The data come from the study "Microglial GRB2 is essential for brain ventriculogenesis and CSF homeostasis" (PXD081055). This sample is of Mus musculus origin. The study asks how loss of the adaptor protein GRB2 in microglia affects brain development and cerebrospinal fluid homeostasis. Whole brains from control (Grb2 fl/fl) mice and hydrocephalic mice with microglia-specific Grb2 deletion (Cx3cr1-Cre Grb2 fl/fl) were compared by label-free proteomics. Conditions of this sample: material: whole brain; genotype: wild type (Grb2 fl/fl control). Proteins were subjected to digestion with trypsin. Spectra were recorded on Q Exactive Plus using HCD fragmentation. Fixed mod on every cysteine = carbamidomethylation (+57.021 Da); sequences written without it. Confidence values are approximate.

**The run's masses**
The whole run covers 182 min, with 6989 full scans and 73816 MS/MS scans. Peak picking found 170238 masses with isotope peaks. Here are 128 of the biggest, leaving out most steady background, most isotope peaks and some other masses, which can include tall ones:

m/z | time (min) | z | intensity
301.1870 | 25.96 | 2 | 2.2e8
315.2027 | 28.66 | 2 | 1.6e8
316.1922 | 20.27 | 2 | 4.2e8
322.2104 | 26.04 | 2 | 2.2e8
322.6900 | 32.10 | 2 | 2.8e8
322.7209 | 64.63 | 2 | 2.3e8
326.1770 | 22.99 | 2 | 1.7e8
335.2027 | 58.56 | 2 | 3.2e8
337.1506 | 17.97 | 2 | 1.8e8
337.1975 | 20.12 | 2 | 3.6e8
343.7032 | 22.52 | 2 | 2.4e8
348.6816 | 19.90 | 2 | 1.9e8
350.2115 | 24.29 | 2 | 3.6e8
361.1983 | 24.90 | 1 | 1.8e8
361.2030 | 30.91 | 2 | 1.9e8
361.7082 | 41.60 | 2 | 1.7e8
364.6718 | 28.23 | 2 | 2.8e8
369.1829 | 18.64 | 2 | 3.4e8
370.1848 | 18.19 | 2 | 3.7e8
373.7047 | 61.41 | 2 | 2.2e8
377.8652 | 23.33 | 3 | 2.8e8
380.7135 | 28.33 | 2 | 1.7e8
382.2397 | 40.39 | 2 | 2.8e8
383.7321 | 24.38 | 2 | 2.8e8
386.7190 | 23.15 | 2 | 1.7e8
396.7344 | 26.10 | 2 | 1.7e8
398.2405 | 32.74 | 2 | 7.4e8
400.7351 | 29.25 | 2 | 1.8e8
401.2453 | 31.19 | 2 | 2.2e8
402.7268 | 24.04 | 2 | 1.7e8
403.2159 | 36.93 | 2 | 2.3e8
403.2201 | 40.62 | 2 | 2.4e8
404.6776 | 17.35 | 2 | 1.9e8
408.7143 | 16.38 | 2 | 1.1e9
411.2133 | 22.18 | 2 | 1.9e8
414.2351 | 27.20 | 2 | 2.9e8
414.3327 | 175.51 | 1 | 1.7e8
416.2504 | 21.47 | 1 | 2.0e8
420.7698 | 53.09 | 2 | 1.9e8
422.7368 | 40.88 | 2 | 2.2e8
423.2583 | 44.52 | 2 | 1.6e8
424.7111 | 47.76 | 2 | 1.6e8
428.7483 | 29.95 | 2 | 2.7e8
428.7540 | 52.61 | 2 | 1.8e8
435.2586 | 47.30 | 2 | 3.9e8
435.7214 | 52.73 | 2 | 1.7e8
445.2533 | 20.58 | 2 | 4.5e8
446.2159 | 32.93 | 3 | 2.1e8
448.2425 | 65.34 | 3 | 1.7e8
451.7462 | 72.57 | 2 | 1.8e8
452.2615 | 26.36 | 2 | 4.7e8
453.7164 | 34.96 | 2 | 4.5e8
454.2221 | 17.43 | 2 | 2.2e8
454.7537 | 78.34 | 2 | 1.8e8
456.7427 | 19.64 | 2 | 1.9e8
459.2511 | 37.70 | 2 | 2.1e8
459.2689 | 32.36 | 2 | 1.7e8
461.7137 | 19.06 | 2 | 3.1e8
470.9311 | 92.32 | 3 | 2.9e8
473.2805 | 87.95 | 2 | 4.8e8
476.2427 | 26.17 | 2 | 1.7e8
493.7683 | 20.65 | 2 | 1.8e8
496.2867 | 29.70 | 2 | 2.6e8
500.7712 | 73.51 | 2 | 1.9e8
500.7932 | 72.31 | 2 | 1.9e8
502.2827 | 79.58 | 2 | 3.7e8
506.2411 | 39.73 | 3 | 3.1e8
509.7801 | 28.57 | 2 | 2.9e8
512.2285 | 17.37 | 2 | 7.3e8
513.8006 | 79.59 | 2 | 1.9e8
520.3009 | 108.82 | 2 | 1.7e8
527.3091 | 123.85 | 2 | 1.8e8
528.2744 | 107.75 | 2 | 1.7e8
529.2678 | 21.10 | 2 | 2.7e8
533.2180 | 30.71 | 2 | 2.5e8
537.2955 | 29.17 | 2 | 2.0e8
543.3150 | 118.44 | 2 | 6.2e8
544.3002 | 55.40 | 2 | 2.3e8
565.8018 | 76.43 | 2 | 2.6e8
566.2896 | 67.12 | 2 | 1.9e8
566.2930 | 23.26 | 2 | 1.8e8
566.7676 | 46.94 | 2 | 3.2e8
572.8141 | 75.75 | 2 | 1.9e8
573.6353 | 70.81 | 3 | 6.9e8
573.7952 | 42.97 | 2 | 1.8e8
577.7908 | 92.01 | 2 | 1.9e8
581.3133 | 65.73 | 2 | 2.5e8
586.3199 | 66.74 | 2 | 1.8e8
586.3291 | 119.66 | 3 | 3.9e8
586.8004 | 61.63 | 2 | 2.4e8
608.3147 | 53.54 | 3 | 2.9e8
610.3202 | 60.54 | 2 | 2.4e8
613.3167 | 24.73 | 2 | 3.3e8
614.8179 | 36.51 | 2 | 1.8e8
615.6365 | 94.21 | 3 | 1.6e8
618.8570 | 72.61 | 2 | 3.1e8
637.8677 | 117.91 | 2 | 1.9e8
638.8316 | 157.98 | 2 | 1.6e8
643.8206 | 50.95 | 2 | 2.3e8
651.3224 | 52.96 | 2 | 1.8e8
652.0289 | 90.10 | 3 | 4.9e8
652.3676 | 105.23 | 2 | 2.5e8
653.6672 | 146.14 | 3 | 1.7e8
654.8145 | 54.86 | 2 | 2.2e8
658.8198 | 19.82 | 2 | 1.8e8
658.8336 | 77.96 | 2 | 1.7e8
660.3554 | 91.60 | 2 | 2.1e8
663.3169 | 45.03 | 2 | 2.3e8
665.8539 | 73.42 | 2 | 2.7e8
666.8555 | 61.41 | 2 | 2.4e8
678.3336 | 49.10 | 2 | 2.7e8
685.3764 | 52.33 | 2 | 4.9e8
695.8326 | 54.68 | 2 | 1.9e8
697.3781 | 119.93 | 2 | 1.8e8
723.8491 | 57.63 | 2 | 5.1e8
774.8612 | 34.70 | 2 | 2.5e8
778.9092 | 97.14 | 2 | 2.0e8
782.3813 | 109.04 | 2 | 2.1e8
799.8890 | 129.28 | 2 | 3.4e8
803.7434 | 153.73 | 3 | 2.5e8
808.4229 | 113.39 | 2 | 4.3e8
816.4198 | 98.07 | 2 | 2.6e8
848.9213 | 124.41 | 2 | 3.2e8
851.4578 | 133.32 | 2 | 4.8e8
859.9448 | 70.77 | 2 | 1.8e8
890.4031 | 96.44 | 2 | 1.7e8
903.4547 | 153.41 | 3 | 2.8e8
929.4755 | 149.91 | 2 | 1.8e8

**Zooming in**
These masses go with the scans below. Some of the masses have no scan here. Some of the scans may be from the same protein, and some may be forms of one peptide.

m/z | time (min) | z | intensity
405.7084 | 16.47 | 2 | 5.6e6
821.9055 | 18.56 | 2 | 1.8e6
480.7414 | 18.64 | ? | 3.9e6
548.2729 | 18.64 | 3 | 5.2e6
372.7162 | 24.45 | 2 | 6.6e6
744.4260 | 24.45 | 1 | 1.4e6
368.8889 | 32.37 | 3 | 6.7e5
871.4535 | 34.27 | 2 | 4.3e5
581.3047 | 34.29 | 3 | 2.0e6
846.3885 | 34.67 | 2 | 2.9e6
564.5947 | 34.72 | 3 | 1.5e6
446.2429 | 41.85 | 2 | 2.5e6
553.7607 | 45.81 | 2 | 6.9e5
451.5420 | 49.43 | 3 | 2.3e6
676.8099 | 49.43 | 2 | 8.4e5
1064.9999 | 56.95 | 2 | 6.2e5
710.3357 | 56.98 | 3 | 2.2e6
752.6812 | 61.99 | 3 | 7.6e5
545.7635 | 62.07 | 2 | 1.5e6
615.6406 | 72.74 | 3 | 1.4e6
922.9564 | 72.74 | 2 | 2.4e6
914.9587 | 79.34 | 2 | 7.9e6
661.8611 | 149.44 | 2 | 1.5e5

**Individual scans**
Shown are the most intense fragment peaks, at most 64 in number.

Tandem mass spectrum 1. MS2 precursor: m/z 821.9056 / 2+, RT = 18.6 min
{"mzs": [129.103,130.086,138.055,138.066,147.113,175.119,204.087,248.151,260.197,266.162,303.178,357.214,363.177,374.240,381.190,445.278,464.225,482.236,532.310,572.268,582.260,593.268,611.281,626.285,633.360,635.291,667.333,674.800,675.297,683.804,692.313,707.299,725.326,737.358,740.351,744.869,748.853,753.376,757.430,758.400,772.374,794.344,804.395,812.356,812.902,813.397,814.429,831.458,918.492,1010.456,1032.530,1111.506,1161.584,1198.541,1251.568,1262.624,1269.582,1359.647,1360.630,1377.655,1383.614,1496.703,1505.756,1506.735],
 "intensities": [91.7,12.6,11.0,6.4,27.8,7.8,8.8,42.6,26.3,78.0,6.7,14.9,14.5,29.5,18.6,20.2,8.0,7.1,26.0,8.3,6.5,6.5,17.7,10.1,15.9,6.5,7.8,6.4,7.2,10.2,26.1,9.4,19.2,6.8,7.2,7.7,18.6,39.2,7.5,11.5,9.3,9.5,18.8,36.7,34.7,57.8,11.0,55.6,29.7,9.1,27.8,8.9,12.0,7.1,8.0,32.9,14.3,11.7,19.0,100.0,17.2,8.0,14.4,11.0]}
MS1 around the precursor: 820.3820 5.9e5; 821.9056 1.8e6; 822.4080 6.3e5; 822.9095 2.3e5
Top candidate: HKDTENSPTTSANLK
Match confidence: very high, 99%
From: Breast carcinoma-amplified sequence 1 homolog (Bcas1, Q80YN3)
Assignments: 129.103 y1-H2O+ | 130.086 y1-NH3+ | 147.113 y1+ | 248.151 b2-H2O+ | 260.197 y2+ | 266.162 b2+ | 357.214 y3-NH3+ | 363.177 b3-H2O+ | 374.240 y3+ | 381.190 b3+ | 445.278 y4+ | 464.225 b4-H2O+ | 482.236 b4+ | 532.310 y5+ | 572.268 PTTSAN internal | 593.268 b5-H2O+ | 611.281 b5+ | 626.285 b12-H2O++ | 633.360 y6+ | 635.291 b12++ | 683.804 b13-NH3++ | 692.313 b13++ | 725.326 b6+ | 740.351 b14-NH3++ | 744.869 y14-NH3++ | 748.853 b14++ | 753.376 y14++ | 794.344 b7-H2O+ | 812.356 b7+ | 812.902 precursor-H2O++ | 813.397 precursor-NH3++ | 814.429 y8-NH3+ | 831.458 y8+ | 918.492 y9+ | 1010.456 b9+ | 1032.530 y10+ | 1111.506 b10+ | 1161.584 y11+ | 1198.541 b11+ | 1251.568 b12-H2O+ | 1262.624 y12+ | 1269.582 b12+ | 1359.647 y13-H2O+ | 1360.630 y13-NH3+ | 1377.655 y13+ | 1383.614 b13+ | 1496.703 b14+ | 1505.756 y14+

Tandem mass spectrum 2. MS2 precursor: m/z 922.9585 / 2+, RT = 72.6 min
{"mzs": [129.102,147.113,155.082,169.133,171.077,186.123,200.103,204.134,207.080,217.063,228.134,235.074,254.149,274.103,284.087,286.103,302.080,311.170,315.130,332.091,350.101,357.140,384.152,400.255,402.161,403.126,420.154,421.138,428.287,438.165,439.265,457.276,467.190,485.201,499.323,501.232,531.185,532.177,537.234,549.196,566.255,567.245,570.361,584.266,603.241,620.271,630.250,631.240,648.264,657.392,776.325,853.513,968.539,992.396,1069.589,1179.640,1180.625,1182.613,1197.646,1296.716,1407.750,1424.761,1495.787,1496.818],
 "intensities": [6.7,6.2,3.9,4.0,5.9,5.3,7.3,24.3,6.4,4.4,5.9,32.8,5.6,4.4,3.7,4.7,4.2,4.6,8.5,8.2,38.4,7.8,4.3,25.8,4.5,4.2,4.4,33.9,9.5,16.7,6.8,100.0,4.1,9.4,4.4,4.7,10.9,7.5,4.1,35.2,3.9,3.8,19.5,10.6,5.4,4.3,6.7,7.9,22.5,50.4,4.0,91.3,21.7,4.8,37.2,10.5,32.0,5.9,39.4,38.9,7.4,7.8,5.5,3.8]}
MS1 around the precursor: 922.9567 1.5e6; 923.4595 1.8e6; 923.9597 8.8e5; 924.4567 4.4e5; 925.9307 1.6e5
Top candidate: M[Oxidation]SDAQVQTDPVSIGPVGK
Match confidence: very high, 99%
From: Breast carcinoma-amplified sequence 1 homolog (Bcas1, Q80YN3)
Assignments: 129.102 y1-H2O+ | 147.113 y1+ | 155.082 GP internal | 171.077 b2-CH4SO+ | 186.123 y2-H2O+ | 200.103 AQ internal | 204.134 y2+ | 207.080 a2+ | 217.063 b2-H2O+ | 228.134 QV internal | 235.074 b2+ | 254.149 GPV internal | 274.103 SDA internal | 286.103 b3-CH4SO+ | 311.170 GPVG internal | 315.130 DAQ internal | 332.091 b3-H2O+ | 350.101 b3+ | 357.140 b4-CH4SO+ | 400.255 y4+ | 402.161 SDAQ internal | 403.126 b4-H2O+ | 421.138 b4+ | 457.276 y5+ | 485.201 b5-CH4SO+ | 531.185 b5-H2O+ | 549.196 b5+ | 570.361 y6+ | 584.266 b6-CH4SO+ | 620.271 a6+ | 630.250 b6-H2O+ | 631.240 b6-NH3+ | 648.264 b6+ | 657.392 y7+ | 776.325 b7+ | 853.513 y9+ | 968.539 y10+ | 992.396 b9+ | 1069.589 y11+ | 1179.640 y12-H2O+ | 1180.625 y12-NH3+ | 1197.646 y12+ | 1296.716 y13+ | 1407.750 y14-NH3+ | 1424.761 y14+

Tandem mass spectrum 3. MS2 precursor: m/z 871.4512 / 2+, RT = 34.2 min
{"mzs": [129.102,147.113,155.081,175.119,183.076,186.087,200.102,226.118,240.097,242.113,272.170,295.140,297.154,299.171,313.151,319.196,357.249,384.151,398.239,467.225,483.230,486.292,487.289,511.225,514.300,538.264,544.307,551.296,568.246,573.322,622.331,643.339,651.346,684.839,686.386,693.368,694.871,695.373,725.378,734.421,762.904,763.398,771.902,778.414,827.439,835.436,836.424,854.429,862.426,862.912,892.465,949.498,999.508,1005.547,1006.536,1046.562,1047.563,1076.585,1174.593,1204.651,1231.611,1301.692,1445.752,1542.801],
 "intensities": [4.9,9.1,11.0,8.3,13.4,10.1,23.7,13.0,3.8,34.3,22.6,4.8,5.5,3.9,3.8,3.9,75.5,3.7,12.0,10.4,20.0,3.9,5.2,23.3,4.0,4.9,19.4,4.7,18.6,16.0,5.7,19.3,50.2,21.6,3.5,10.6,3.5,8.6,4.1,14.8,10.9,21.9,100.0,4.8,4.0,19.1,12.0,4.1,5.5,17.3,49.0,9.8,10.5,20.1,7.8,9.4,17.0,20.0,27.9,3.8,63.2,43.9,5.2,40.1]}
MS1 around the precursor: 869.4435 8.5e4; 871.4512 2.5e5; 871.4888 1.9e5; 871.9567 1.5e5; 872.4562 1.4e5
Top candidate: AQPGSPQALGGPHGPATAK
Match confidence: very high, 99%
From: Caskin-1 (Caskin1, Q6P9K8)
Assignments: 129.102 y1-H2O+ | 147.113 y1+ | 155.081 PG internal | 183.076 b2-NH3+ | 200.102 b2+ | 226.118 QP internal | 242.113 PGS internal | 295.140 SPQ-H2O internal | 297.154 b3+ | 299.171 ALGG internal | 313.151 SPQ internal | 319.196 y3+ | 467.225 PGSPQ internal | 487.289 y5+ | 538.264 b6+ | 544.307 y6+ | 651.346 y14++ | 694.871 y15++ | 762.904 y17-H2O++ | 763.398 y17-NH3++ | 771.902 y17++ | 778.414 y8+ | 835.436 y9+ | 892.465 y10+ | 1005.547 y11+ | 1076.585 y12+ | 1204.651 y13+ | 1301.692 y14+ | 1445.752 y16+ | 1542.801 y17+
Probable co-eluting peptide: TGSQHGPQNAAAATFQR (2+, m/z 871.42): 175.119 y1+ | 511.225 b5+ | 551.296 y4+ | 568.246 b6+ | 622.331 y5+ | 693.368 y6+ | 1174.593 y11+ | 1231.611 y12+

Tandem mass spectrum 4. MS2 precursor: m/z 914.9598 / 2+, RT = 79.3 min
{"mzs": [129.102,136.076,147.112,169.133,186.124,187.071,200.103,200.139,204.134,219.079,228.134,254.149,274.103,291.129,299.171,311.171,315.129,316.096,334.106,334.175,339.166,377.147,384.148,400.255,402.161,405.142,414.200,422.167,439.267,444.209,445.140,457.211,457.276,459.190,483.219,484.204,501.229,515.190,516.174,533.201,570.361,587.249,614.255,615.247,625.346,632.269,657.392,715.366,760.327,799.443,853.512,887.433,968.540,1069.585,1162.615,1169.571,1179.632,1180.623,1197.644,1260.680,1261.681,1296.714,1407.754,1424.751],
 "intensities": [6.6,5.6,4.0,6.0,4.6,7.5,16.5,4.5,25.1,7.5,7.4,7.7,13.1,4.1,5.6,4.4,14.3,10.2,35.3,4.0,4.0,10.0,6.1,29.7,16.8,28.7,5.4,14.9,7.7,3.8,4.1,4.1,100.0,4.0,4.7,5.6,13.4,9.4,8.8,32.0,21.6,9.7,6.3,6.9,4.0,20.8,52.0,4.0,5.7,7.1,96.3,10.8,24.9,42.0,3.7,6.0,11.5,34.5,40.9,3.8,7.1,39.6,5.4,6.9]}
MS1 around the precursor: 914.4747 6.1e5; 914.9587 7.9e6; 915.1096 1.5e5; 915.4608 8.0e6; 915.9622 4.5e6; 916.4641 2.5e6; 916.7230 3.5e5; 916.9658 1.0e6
Against scan 2, the neutral mass is about 16.00 Da lighter. Recurring here: scan 2's y5+, y6+, y7+, y9+, y10+, y11+, y12+ and y13+. Shifted by that mass: that scan's b2+ to 219.079, b3+ to 334.106, b4+ to 405.142, b5+ to 533.201, b6+ to 632.269.
Top candidate: MSDAQVQTDPVSIGPVGK
Match confidence: very high, 99%
From: Breast carcinoma-amplified sequence 1 homolog (Bcas1, Q80YN3)
Assignments: 129.102 y1-H2O+ | 147.112 y1+ | 186.124 y2-H2O+ | 187.071 DA internal | 200.103 AQ internal | 200.139 QV-CO internal | 204.134 y2+ | 219.079 b2+ | 228.134 QV internal | 254.149 GPV internal | 274.103 SDA internal | 299.171 AQV internal | 311.171 GPVG internal | 315.129 DAQ internal | 316.096 b3-H2O+ | 334.106 b3+ | 377.147 a4+ | 400.255 y4+ | 402.161 SDAQ internal | 405.142 b4+ | 414.200 DAQV internal | 444.209 VQTD internal | 457.276 y5+ | 515.190 b5-H2O+ | 516.174 b5-NH3+ | 533.201 b5+ | 570.361 y6+ | 614.255 b6-H2O+ | 615.247 b6-NH3+ | 632.269 b6+ | 657.392 y7+ | 760.327 b7+ | 853.512 y9+ | 968.540 y10+ | 1069.585 y11+ | 1179.632 y12-H2O+ | 1180.623 y12-NH3+ | 1197.644 y12+ | 1296.714 y13+ | 1407.754 y14-NH3+

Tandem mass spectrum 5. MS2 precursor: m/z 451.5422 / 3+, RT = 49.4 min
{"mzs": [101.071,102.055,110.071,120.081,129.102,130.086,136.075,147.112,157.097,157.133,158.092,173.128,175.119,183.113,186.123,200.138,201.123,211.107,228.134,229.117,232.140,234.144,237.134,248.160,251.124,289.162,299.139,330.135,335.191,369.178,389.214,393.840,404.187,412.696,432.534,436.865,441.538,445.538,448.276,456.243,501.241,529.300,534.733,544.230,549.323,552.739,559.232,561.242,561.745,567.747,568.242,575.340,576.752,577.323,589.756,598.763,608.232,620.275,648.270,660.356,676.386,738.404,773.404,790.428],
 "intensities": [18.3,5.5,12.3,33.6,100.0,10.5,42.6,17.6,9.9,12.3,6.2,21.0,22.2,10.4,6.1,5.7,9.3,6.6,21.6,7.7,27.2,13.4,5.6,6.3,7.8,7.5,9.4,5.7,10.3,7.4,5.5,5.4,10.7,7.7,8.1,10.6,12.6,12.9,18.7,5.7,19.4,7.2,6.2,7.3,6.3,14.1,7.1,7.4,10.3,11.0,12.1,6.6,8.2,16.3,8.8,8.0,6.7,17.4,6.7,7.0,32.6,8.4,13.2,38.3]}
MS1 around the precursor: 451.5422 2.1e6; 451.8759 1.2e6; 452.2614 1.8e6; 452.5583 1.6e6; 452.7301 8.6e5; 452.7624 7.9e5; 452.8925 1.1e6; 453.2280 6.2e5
Top candidate: GVQVETISPGDGR plus a calcium ion in place of two protons (+37.947 Da), site not determined
Match confidence: high, 90%
From: Peptidyl-prolyl cis-trans isomerase FKBP1A (Fkbp1a, P26883)
Assignments: 101.071 imm. Q | 129.102 a2+ | 157.097 b2+ | 158.092 y1-NH3+ | 175.119 y1+ | 232.140 y2+ | 251.124 y5++ | 404.187 y4+ | 432.534 y12+++ | 445.538 precursor-H2O+++ | 501.241 y5+ | 534.733 y10++ | 589.756 y11-H2O++ | 598.763 y11++

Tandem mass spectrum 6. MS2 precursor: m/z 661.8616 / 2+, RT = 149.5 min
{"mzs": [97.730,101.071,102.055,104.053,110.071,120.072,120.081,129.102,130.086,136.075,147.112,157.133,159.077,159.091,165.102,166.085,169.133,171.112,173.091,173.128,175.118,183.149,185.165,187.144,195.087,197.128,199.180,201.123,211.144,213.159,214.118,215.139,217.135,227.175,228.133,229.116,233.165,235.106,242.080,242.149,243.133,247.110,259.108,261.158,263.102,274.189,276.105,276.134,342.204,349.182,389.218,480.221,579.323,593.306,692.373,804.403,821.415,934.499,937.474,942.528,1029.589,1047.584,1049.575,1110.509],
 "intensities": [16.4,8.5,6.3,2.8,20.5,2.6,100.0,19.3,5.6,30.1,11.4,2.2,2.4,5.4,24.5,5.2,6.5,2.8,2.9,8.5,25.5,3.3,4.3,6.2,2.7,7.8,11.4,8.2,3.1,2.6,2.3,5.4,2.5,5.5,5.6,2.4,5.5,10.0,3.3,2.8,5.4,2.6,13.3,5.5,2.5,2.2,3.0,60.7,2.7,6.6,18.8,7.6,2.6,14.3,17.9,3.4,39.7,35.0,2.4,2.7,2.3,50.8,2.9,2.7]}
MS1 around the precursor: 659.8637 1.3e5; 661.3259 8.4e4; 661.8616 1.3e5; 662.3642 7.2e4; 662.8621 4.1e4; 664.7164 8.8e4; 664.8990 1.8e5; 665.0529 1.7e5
Top candidate: FQLIEVLMSSR
Match confidence: very high, 99%
From: Diacylglycerol kinase theta (Dgkq, Q6P5E8)
Assignments: 101.071 imm. Q | 102.055 imm. E | 104.053 imm. M | 120.081 imm. F | 175.118 y1+ | 185.165 VL-CO internal | 199.180 LI-CO internal | 201.123 EV-CO internal | 213.159 VL internal | 215.139 IE-CO internal | 227.175 LI internal | 229.116 EV internal | 242.149 QL internal | 243.133 IE internal | 259.108 b2-NH3+ | 276.134 b2+ | 342.204 IEV internal | 349.182 y3+ | 389.218 b3+ | 480.221 y4+ | 579.323 y10-H2O++ | 593.306 y5+ | 692.373 y6+ | 821.415 y7+ | 934.499 y8+ | 1047.584 y9+

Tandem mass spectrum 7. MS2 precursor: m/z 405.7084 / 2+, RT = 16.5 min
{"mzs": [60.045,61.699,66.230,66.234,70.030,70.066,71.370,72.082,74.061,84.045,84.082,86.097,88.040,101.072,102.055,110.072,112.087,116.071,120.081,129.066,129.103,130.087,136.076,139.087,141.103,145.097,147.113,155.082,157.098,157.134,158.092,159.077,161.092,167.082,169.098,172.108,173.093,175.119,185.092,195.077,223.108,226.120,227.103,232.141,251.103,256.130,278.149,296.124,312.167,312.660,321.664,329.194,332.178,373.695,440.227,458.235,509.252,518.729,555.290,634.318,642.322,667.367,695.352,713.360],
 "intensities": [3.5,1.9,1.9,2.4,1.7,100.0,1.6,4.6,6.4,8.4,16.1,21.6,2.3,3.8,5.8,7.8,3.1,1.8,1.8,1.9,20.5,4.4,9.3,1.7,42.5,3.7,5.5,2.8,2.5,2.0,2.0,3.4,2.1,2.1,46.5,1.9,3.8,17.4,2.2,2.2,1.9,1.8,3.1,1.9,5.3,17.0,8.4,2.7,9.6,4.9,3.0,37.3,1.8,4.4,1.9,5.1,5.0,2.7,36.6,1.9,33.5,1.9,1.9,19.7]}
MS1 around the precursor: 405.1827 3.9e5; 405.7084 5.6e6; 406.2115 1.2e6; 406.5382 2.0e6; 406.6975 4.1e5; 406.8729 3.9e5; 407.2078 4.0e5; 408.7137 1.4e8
Top candidate: PASPEPGR
Match confidence: very high, 99%
From: Caskin-1 (Caskin1, Q6P9K8)
Assignments: 60.045 imm. S | 70.066 imm. P | 84.045 imm. E-H2O | 102.055 imm. E | 112.087 imm. R-NH3 | 141.103 a2+ | 155.082 PG internal | 157.098 SP-CO internal | 158.092 y1-NH3+ | 159.077 AS internal | 167.082 SP-H2O internal | 169.098 b2+ | 175.119 y1+ | 185.092 SP internal | 227.103 PE internal | 232.141 y2+ | 256.130 b3+ | 278.149 y5++ | 312.167 y3-NH3+ | 312.660 y6-H2O++ | 321.664 y6++ | 329.194 y3+ | 440.227 y4-H2O+ | 458.235 y4+ | 555.290 y5+ | 642.322 y6+ | 695.352 y7-H2O+ | 713.360 y7+

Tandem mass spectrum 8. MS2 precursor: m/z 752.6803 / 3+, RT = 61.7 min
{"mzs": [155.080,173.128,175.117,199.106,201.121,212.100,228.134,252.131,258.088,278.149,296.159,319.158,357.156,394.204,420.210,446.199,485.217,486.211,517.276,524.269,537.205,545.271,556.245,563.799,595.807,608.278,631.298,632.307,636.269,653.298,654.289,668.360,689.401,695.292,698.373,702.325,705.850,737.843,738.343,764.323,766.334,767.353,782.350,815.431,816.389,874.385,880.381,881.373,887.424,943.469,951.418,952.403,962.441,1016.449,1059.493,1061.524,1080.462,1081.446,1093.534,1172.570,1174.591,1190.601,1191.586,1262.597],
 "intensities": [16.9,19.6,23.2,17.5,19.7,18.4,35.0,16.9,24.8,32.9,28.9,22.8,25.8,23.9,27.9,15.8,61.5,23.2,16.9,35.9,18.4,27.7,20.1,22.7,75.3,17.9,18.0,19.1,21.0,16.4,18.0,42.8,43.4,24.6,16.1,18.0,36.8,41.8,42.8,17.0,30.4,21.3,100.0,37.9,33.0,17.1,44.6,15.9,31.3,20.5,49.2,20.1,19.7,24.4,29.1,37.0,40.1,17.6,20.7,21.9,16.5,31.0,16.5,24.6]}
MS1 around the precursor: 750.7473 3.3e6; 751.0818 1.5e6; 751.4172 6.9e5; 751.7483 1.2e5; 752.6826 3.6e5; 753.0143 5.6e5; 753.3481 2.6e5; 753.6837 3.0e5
Top candidate: EPAPCVQPPTVEANAM[Oxidation]QTGDK
Match confidence: high, 90%
From: Breast carcinoma-amplified sequence 1 homolog (Bcas1, Q80YN3)
Assignments: 199.106 a2+ | 278.149 PPT-H2O internal | 296.159 PPT internal | 319.158 y3+ | 357.156 PCV internal | 420.210 y4+ | 485.217 PCVQ internal | 524.269 PPTVE internal | 537.205 b5-H2O+ | 654.289 b6+ | 695.292 y6+ | 705.850 y14-CH4SO++ | 737.843 y14++ | 738.343 y14++ isotope | 766.334 y7+ | 782.350 b7+ | 880.381 y8+ | 887.424 y9-CH4SO+ | 951.418 y9+ | 1059.493 b10-H2O+ | 1080.462 y10+

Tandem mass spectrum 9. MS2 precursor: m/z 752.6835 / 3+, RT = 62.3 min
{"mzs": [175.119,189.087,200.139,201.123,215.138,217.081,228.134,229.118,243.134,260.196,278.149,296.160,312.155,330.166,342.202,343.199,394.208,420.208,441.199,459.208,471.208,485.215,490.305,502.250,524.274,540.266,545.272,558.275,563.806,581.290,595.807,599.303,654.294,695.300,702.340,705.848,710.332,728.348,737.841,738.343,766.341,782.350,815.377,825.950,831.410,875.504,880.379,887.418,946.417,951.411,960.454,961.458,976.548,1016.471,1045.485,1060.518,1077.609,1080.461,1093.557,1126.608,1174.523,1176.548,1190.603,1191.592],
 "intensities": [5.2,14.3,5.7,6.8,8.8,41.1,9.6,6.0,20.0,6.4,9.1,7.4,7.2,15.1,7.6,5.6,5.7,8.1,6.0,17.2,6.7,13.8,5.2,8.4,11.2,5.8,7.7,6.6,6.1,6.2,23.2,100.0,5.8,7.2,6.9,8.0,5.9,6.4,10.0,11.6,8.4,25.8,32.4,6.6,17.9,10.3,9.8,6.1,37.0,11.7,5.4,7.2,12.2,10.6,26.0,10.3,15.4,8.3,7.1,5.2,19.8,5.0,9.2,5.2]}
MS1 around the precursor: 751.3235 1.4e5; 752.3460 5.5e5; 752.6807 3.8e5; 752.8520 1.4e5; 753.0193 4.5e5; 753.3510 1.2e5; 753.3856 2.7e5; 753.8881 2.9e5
Same precursor as scan 8. Recurring here: that scan's b7+, y4+, y6+, y7+, y8+, y9+, y10+ and y14++.
Top candidate: EPAPCVQPPTVEANAM[Oxidation]QTGDK
Match confidence: high, 90%
From: Breast carcinoma-amplified sequence 1 homolog (Bcas1, Q80YN3)
Assignments: 420.208 y4+ | 654.294 b6+ | 695.300 y6+ | 702.340 y7-CH4SO+ | 705.848 y14-CH4SO++ | 737.841 y14++ | 738.343 y14++ isotope | 766.341 y7+ | 782.350 b7+ | 880.379 y8+ | 887.418 y9-CH4SO+ | 951.411 y9+ | 1080.461 y10+ | 1176.548 b11+

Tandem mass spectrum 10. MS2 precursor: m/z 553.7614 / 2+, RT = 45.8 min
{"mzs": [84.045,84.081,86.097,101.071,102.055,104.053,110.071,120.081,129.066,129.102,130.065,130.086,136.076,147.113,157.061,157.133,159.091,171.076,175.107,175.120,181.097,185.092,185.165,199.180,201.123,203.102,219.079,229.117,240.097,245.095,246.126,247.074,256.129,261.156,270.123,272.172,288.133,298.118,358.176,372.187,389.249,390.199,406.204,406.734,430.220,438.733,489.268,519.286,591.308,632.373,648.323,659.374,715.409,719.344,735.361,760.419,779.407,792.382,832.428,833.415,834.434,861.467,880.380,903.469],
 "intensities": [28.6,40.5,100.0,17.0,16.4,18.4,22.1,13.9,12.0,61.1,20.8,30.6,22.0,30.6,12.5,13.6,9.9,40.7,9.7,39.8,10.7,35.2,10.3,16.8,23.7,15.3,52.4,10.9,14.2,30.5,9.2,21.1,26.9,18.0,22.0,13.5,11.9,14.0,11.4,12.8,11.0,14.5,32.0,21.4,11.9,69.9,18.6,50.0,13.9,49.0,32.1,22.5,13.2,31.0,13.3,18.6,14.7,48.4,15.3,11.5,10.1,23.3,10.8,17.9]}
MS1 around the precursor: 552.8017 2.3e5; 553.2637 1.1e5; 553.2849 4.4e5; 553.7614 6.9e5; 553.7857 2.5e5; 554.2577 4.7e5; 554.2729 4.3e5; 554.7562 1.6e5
Top candidate: DDPM[Oxidation]LLSSGR
Match confidence: very high, 99%
From: Protein-L-isoaspartate(D-aspartate) O-methyltransferase (Pcmt1, P23506)
Assignments: 86.097 imm. L/I | 104.053 imm. M | 175.120 y1+ | 358.176 PM[Oxidation]L internal | 406.204 y4+ | 406.734 y8-CH4SO++ | 430.220 y8-NH3++ | 438.733 y8++ | 519.286 y5+ | 632.373 y6+ | 715.409 y7-CH4SO+ | 779.407 y7+
Probable co-eluting peptide: EWGSGSDTLR (2+, m/z 554.26): 389.249 y3+ | 591.308 y5+ | 735.361 y7+ | 792.382 y8+

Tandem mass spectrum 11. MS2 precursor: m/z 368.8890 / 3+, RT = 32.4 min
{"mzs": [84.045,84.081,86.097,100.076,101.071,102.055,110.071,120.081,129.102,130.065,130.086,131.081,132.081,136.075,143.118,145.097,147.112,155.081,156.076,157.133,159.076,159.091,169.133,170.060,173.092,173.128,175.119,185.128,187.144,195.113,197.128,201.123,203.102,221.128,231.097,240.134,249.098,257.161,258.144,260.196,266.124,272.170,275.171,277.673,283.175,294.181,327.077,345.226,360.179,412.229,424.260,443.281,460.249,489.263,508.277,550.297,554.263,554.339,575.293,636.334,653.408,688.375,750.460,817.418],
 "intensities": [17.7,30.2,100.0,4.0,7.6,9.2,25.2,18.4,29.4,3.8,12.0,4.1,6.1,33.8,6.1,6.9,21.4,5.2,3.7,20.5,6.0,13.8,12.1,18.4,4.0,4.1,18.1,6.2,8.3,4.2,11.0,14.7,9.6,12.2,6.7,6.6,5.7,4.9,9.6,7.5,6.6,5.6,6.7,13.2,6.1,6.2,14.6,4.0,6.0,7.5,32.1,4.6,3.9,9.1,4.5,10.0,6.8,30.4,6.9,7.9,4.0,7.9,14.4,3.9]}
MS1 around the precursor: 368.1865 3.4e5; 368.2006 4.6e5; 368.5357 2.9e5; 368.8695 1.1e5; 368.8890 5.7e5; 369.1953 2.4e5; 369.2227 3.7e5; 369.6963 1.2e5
Top candidate: ASVPPVPGKPR
Match confidence: very high, 99%
From: Caskin-1 (Caskin1, Q6P9K8)
Assignments: 84.081 imm. K-NH3 | 131.081 a2+ | 159.076 b2+ | 175.119 y1+ | 240.134 b3-H2O+ | 258.144 b3+ | 272.170 y2+ | 277.673 y5++ | 283.175 y8+++ | 424.260 y8++ | 554.339 y5+ | 653.408 y6+ | 750.460 y7+

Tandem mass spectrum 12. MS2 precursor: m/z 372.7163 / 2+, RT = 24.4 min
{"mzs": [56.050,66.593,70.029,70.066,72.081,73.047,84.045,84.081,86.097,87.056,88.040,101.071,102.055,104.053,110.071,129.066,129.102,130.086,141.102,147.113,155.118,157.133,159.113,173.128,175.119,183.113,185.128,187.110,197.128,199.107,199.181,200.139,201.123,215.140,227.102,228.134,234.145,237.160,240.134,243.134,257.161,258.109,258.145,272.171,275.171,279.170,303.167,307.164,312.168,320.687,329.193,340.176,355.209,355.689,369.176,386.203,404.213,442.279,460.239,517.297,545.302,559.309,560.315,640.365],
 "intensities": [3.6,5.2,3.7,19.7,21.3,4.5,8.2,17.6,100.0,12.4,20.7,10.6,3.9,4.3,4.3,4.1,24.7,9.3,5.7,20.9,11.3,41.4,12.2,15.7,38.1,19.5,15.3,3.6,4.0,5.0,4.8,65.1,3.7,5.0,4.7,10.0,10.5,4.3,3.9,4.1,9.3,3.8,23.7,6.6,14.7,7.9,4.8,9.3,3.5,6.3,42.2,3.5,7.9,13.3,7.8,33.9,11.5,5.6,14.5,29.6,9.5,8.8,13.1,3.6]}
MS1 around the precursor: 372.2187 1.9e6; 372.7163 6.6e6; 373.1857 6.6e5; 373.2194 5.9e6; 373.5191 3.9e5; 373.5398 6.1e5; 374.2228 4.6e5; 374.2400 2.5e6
Top candidate: NLLEAGK
Match confidence: high, 95%
From: RNA-binding protein 28 (Rbm28, Q8CGC6)
Assignments: 84.045 imm. E-H2O | 84.081 imm. K-NH3 | 86.097 imm. L/I | 87.056 a1+ | 102.055 imm. E | 129.102 y1-H2O+ | 130.086 y1-NH3+ | 147.113 y1+ | 187.110 y2-NH3+ | 200.139 a2+ | 228.134 b2+ | 257.161 y3-H2O+ | 258.109 EAG internal | 258.145 y3-NH3+ | 275.171 y3+ | 386.203 y4-H2O+ | 404.213 y4+ | 517.297 y5+

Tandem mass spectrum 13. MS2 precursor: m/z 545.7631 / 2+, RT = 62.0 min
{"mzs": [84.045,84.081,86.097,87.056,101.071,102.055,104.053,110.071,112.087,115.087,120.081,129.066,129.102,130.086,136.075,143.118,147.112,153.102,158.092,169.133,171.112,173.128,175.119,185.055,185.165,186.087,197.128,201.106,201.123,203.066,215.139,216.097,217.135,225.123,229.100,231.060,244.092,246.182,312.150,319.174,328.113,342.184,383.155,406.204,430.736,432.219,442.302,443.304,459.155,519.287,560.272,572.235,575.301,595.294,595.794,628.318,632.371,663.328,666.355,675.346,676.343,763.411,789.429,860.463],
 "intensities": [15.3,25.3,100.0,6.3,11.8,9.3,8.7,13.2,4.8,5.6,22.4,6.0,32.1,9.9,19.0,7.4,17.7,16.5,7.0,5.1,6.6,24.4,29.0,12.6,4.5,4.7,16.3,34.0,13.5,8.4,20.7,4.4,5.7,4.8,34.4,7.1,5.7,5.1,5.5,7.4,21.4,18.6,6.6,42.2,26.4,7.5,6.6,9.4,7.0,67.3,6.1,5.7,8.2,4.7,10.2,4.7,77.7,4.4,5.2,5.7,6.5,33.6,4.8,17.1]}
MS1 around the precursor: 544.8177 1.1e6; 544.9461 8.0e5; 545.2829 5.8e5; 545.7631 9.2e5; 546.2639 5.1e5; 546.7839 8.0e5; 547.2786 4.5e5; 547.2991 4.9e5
Against scan 10, this peptide measures about 16.00 Da lighter. The peaks in common include that scan's y1+, y4+, y5+ and y6+. Shifted by that mass, divided by the ion's charge: scan 10's y7+ to 763.411, y8++ to 430.736.
Top candidate: DDPMLLSSGR
Match confidence: very high, 99%
From: Protein-L-isoaspartate(D-aspartate) O-methyltransferase (Pcmt1, P23506)
Assignments: 86.097 imm. L/I | 104.053 imm. M | 112.087 imm. R-NH3 | 158.092 y1-NH3+ | 173.128 LS-CO internal | 175.119 y1+ | 201.106 PM-CO internal | 201.123 LS internal | 203.066 a2+ | 229.100 PM internal | 231.060 b2+ | 319.174 y3+ | 328.113 b3+ | 342.184 PML internal | 406.204 y4+ | 430.736 y8++ | 459.155 b4+ | 519.287 y5+ | 572.235 b5+ | 632.371 y6+ | 763.411 y7+ | 860.463 y8+

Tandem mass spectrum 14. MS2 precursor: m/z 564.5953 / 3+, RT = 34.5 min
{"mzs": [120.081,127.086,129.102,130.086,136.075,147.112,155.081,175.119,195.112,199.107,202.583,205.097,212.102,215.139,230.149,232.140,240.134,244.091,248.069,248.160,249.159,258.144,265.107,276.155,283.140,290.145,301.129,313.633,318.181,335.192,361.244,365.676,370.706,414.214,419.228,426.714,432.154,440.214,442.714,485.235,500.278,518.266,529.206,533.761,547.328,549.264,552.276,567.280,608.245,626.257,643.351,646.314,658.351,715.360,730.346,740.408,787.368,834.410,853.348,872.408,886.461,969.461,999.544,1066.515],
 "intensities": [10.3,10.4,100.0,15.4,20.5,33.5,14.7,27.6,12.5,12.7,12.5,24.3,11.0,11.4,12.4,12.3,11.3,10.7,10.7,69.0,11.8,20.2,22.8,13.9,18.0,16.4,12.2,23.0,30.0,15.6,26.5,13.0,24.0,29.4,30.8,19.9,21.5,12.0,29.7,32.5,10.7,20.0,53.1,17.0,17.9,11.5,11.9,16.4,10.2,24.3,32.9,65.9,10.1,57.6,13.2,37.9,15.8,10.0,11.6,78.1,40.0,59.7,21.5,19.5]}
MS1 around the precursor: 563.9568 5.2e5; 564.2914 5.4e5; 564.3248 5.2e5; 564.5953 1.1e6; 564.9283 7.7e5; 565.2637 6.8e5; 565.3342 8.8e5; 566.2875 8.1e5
Top candidate: SCSPPPPPPEPTSEGR
Match confidence: very high, 99%
From: Breast carcinoma-amplified sequence 1 homolog (Bcas1, Q80YN3)
Assignments: 175.119 y1+ | 232.140 y2+ | 248.069 b2+ | 432.154 b4+ | 485.235 y9++ | 529.206 b5+ | 533.761 y10++ | 549.264 y5+ | 608.245 b6-H2O+ | 626.257 b6+ | 646.314 y6+ | 872.408 y8+ | 969.461 y9+ | 1066.515 y10+
Probable co-eluting peptide: KIDLSHVTSK (2+, m/z 564.32): 147.112 y1+ | 335.192 y3+ | 658.351 y6+ | 886.461 y8+ | 999.544 y9+

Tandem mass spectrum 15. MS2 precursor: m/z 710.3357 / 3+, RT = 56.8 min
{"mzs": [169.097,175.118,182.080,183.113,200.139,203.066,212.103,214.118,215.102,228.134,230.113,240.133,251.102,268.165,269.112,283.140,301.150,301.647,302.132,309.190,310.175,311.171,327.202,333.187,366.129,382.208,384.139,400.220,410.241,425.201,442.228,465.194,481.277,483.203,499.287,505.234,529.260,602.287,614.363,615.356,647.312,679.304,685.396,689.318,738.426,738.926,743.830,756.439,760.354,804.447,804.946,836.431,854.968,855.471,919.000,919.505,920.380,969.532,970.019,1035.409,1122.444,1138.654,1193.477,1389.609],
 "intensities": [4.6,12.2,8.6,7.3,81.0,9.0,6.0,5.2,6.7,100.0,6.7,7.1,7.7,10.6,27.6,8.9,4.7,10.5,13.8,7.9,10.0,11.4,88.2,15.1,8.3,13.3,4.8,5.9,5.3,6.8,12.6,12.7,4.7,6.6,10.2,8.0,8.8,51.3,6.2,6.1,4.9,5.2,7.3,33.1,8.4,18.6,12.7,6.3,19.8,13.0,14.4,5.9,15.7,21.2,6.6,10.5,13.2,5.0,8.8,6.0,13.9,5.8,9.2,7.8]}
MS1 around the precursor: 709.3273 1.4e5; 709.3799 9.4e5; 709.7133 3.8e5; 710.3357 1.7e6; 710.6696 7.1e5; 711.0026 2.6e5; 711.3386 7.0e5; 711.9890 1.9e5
Top candidate: AAASVVSGPPVASDCASPGDSAR
Match confidence: very high, 99%
From: Caskin-1 (Caskin1, Q6P9K8)
Assignments: 175.118 y1+ | 212.103 AAS-H2O internal | 214.118 b3+ | 230.113 AAS internal | 268.165 PVA internal | 283.140 b4-H2O+ | 301.150 b4+ | 301.647 y6++ | 333.187 y3+ | 382.208 b5-H2O+ | 400.220 b5+ | 481.277 b6-H2O+ | 499.287 b6+ | 505.234 y5+ | 602.287 y6+ | 689.318 y7+ | 743.830 y15++ | 760.354 y8+ | 920.380 y9+ | 1035.409 y10+ | 1122.444 y11+ | 1193.477 y12+ | 1389.609 y14+

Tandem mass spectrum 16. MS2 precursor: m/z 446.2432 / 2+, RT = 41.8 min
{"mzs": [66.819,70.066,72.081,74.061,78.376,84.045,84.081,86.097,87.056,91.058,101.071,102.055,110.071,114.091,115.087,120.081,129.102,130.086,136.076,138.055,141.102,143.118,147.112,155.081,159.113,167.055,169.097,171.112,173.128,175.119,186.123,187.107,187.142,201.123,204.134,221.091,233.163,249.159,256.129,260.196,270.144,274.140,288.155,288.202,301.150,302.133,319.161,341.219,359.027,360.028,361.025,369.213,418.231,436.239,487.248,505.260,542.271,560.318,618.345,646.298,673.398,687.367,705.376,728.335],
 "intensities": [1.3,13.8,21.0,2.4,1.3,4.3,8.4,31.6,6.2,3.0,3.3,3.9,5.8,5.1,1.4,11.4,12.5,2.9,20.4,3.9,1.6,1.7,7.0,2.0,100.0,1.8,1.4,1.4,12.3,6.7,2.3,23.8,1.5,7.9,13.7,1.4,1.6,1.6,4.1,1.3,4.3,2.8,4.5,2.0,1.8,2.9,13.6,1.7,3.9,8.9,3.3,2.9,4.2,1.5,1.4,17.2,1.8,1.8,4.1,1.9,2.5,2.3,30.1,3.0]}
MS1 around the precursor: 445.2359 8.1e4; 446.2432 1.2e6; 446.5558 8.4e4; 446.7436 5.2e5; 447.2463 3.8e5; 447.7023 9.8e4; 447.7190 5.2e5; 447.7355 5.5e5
Top candidate: SVSLSVDGK
Match confidence: very high, 99%
From: GTP-binding protein Di-Ras1 (Diras1, Q91Z61)
Assignments: 72.081 imm. V | 84.081 imm. K-NH3 | 86.097 imm. L/I | 129.102 y1-H2O+ | 130.086 y1-NH3+ | 147.112 y1+ | 159.113 a2+ | 169.097 b2-H2O+ | 173.128 SL-CO internal | 186.123 y2-H2O+ | 187.107 b2+ | 201.123 SL internal | 204.134 y2+ | 256.129 b3-H2O+ | 270.144 SLS-H2O internal | 274.140 b3+ | 288.155 SLS internal | 301.150 y3-H2O+ | 302.133 y3-NH3+ | 319.161 y3+ | 369.213 b4-H2O+ | 418.231 y4+ | 487.248 y5-H2O+ | 505.260 y5+ | 618.345 y6+ | 687.367 y7-H2O+ | 705.376 y7+

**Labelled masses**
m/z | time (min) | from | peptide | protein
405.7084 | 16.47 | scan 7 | PASPEPGR | Caskin1
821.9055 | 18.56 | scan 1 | HKDTENSPTTSANLK | Bcas1
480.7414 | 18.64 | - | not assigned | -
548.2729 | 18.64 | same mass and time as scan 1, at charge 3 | HKDTENSPTTSANLK | Bcas1
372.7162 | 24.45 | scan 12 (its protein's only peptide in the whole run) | NLLEAGK | Rbm28 (rests on one peptide)
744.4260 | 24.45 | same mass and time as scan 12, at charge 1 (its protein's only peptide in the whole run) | NLLEAGK | Rbm28 (rests on one peptide)
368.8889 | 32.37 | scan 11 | ASVPPVPGKPR | Caskin1
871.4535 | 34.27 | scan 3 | AQPGSPQALGGPHGPATAK | Caskin1
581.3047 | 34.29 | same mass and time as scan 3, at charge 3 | AQPGSPQALGGPHGPATAK | Caskin1
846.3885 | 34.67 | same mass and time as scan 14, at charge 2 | SCSPPPPPPEPTSEGR | Bcas1
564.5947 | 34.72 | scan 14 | SCSPPPPPPEPTSEGR | Bcas1
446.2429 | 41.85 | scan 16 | SVSLSVDGK | Diras1
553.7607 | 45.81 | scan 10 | DDPM[Oxidation]LLSSGR | Pcmt1
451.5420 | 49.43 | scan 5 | GVQVETISPGDGR with a calcium ion in place of two protons (+37.947 Da) (unlocalised) | Fkbp1a
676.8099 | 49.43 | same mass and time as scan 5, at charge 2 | GVQVETISPGDGR plus a calcium ion in place of two protons (+37.947 Da), site not determined | Fkbp1a
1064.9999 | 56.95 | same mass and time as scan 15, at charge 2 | AAASVVSGPPVASDCASPGDSAR | Caskin1
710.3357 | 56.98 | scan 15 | AAASVVSGPPVASDCASPGDSAR | Caskin1
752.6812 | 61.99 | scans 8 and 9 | EPAPCVQPPTVEANAM[Oxidation]QTGDK | Bcas1
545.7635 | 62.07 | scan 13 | DDPMLLSSGR | Pcmt1
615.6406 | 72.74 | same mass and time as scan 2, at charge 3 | M[Oxidation]SDAQVQTDPVSIGPVGK | Bcas1
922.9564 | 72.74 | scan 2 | M[Oxidation]SDAQVQTDPVSIGPVGK | Bcas1
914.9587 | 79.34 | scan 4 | MSDAQVQTDPVSIGPVGK | Bcas1
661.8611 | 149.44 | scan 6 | FQLIEVLMSSR | Dgkq

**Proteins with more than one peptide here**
- Scans 1, 2, 4, 8, 9 and 14: 4 peptides of Breast carcinoma-amplified sequence 1 homolog (Bcas1, Q80YN3). These scans cover residues 354-368, 388-403, 570-590 and 614-631 of its 633 residues.
- Scans 3, 7, 11 and 15: 4 peptides of Caskin-1 (Caskin1, Q6P9K8). These scans cover residues 758-768, 787-805, 1034-1041 and 1347-1369 of its 1431 residues.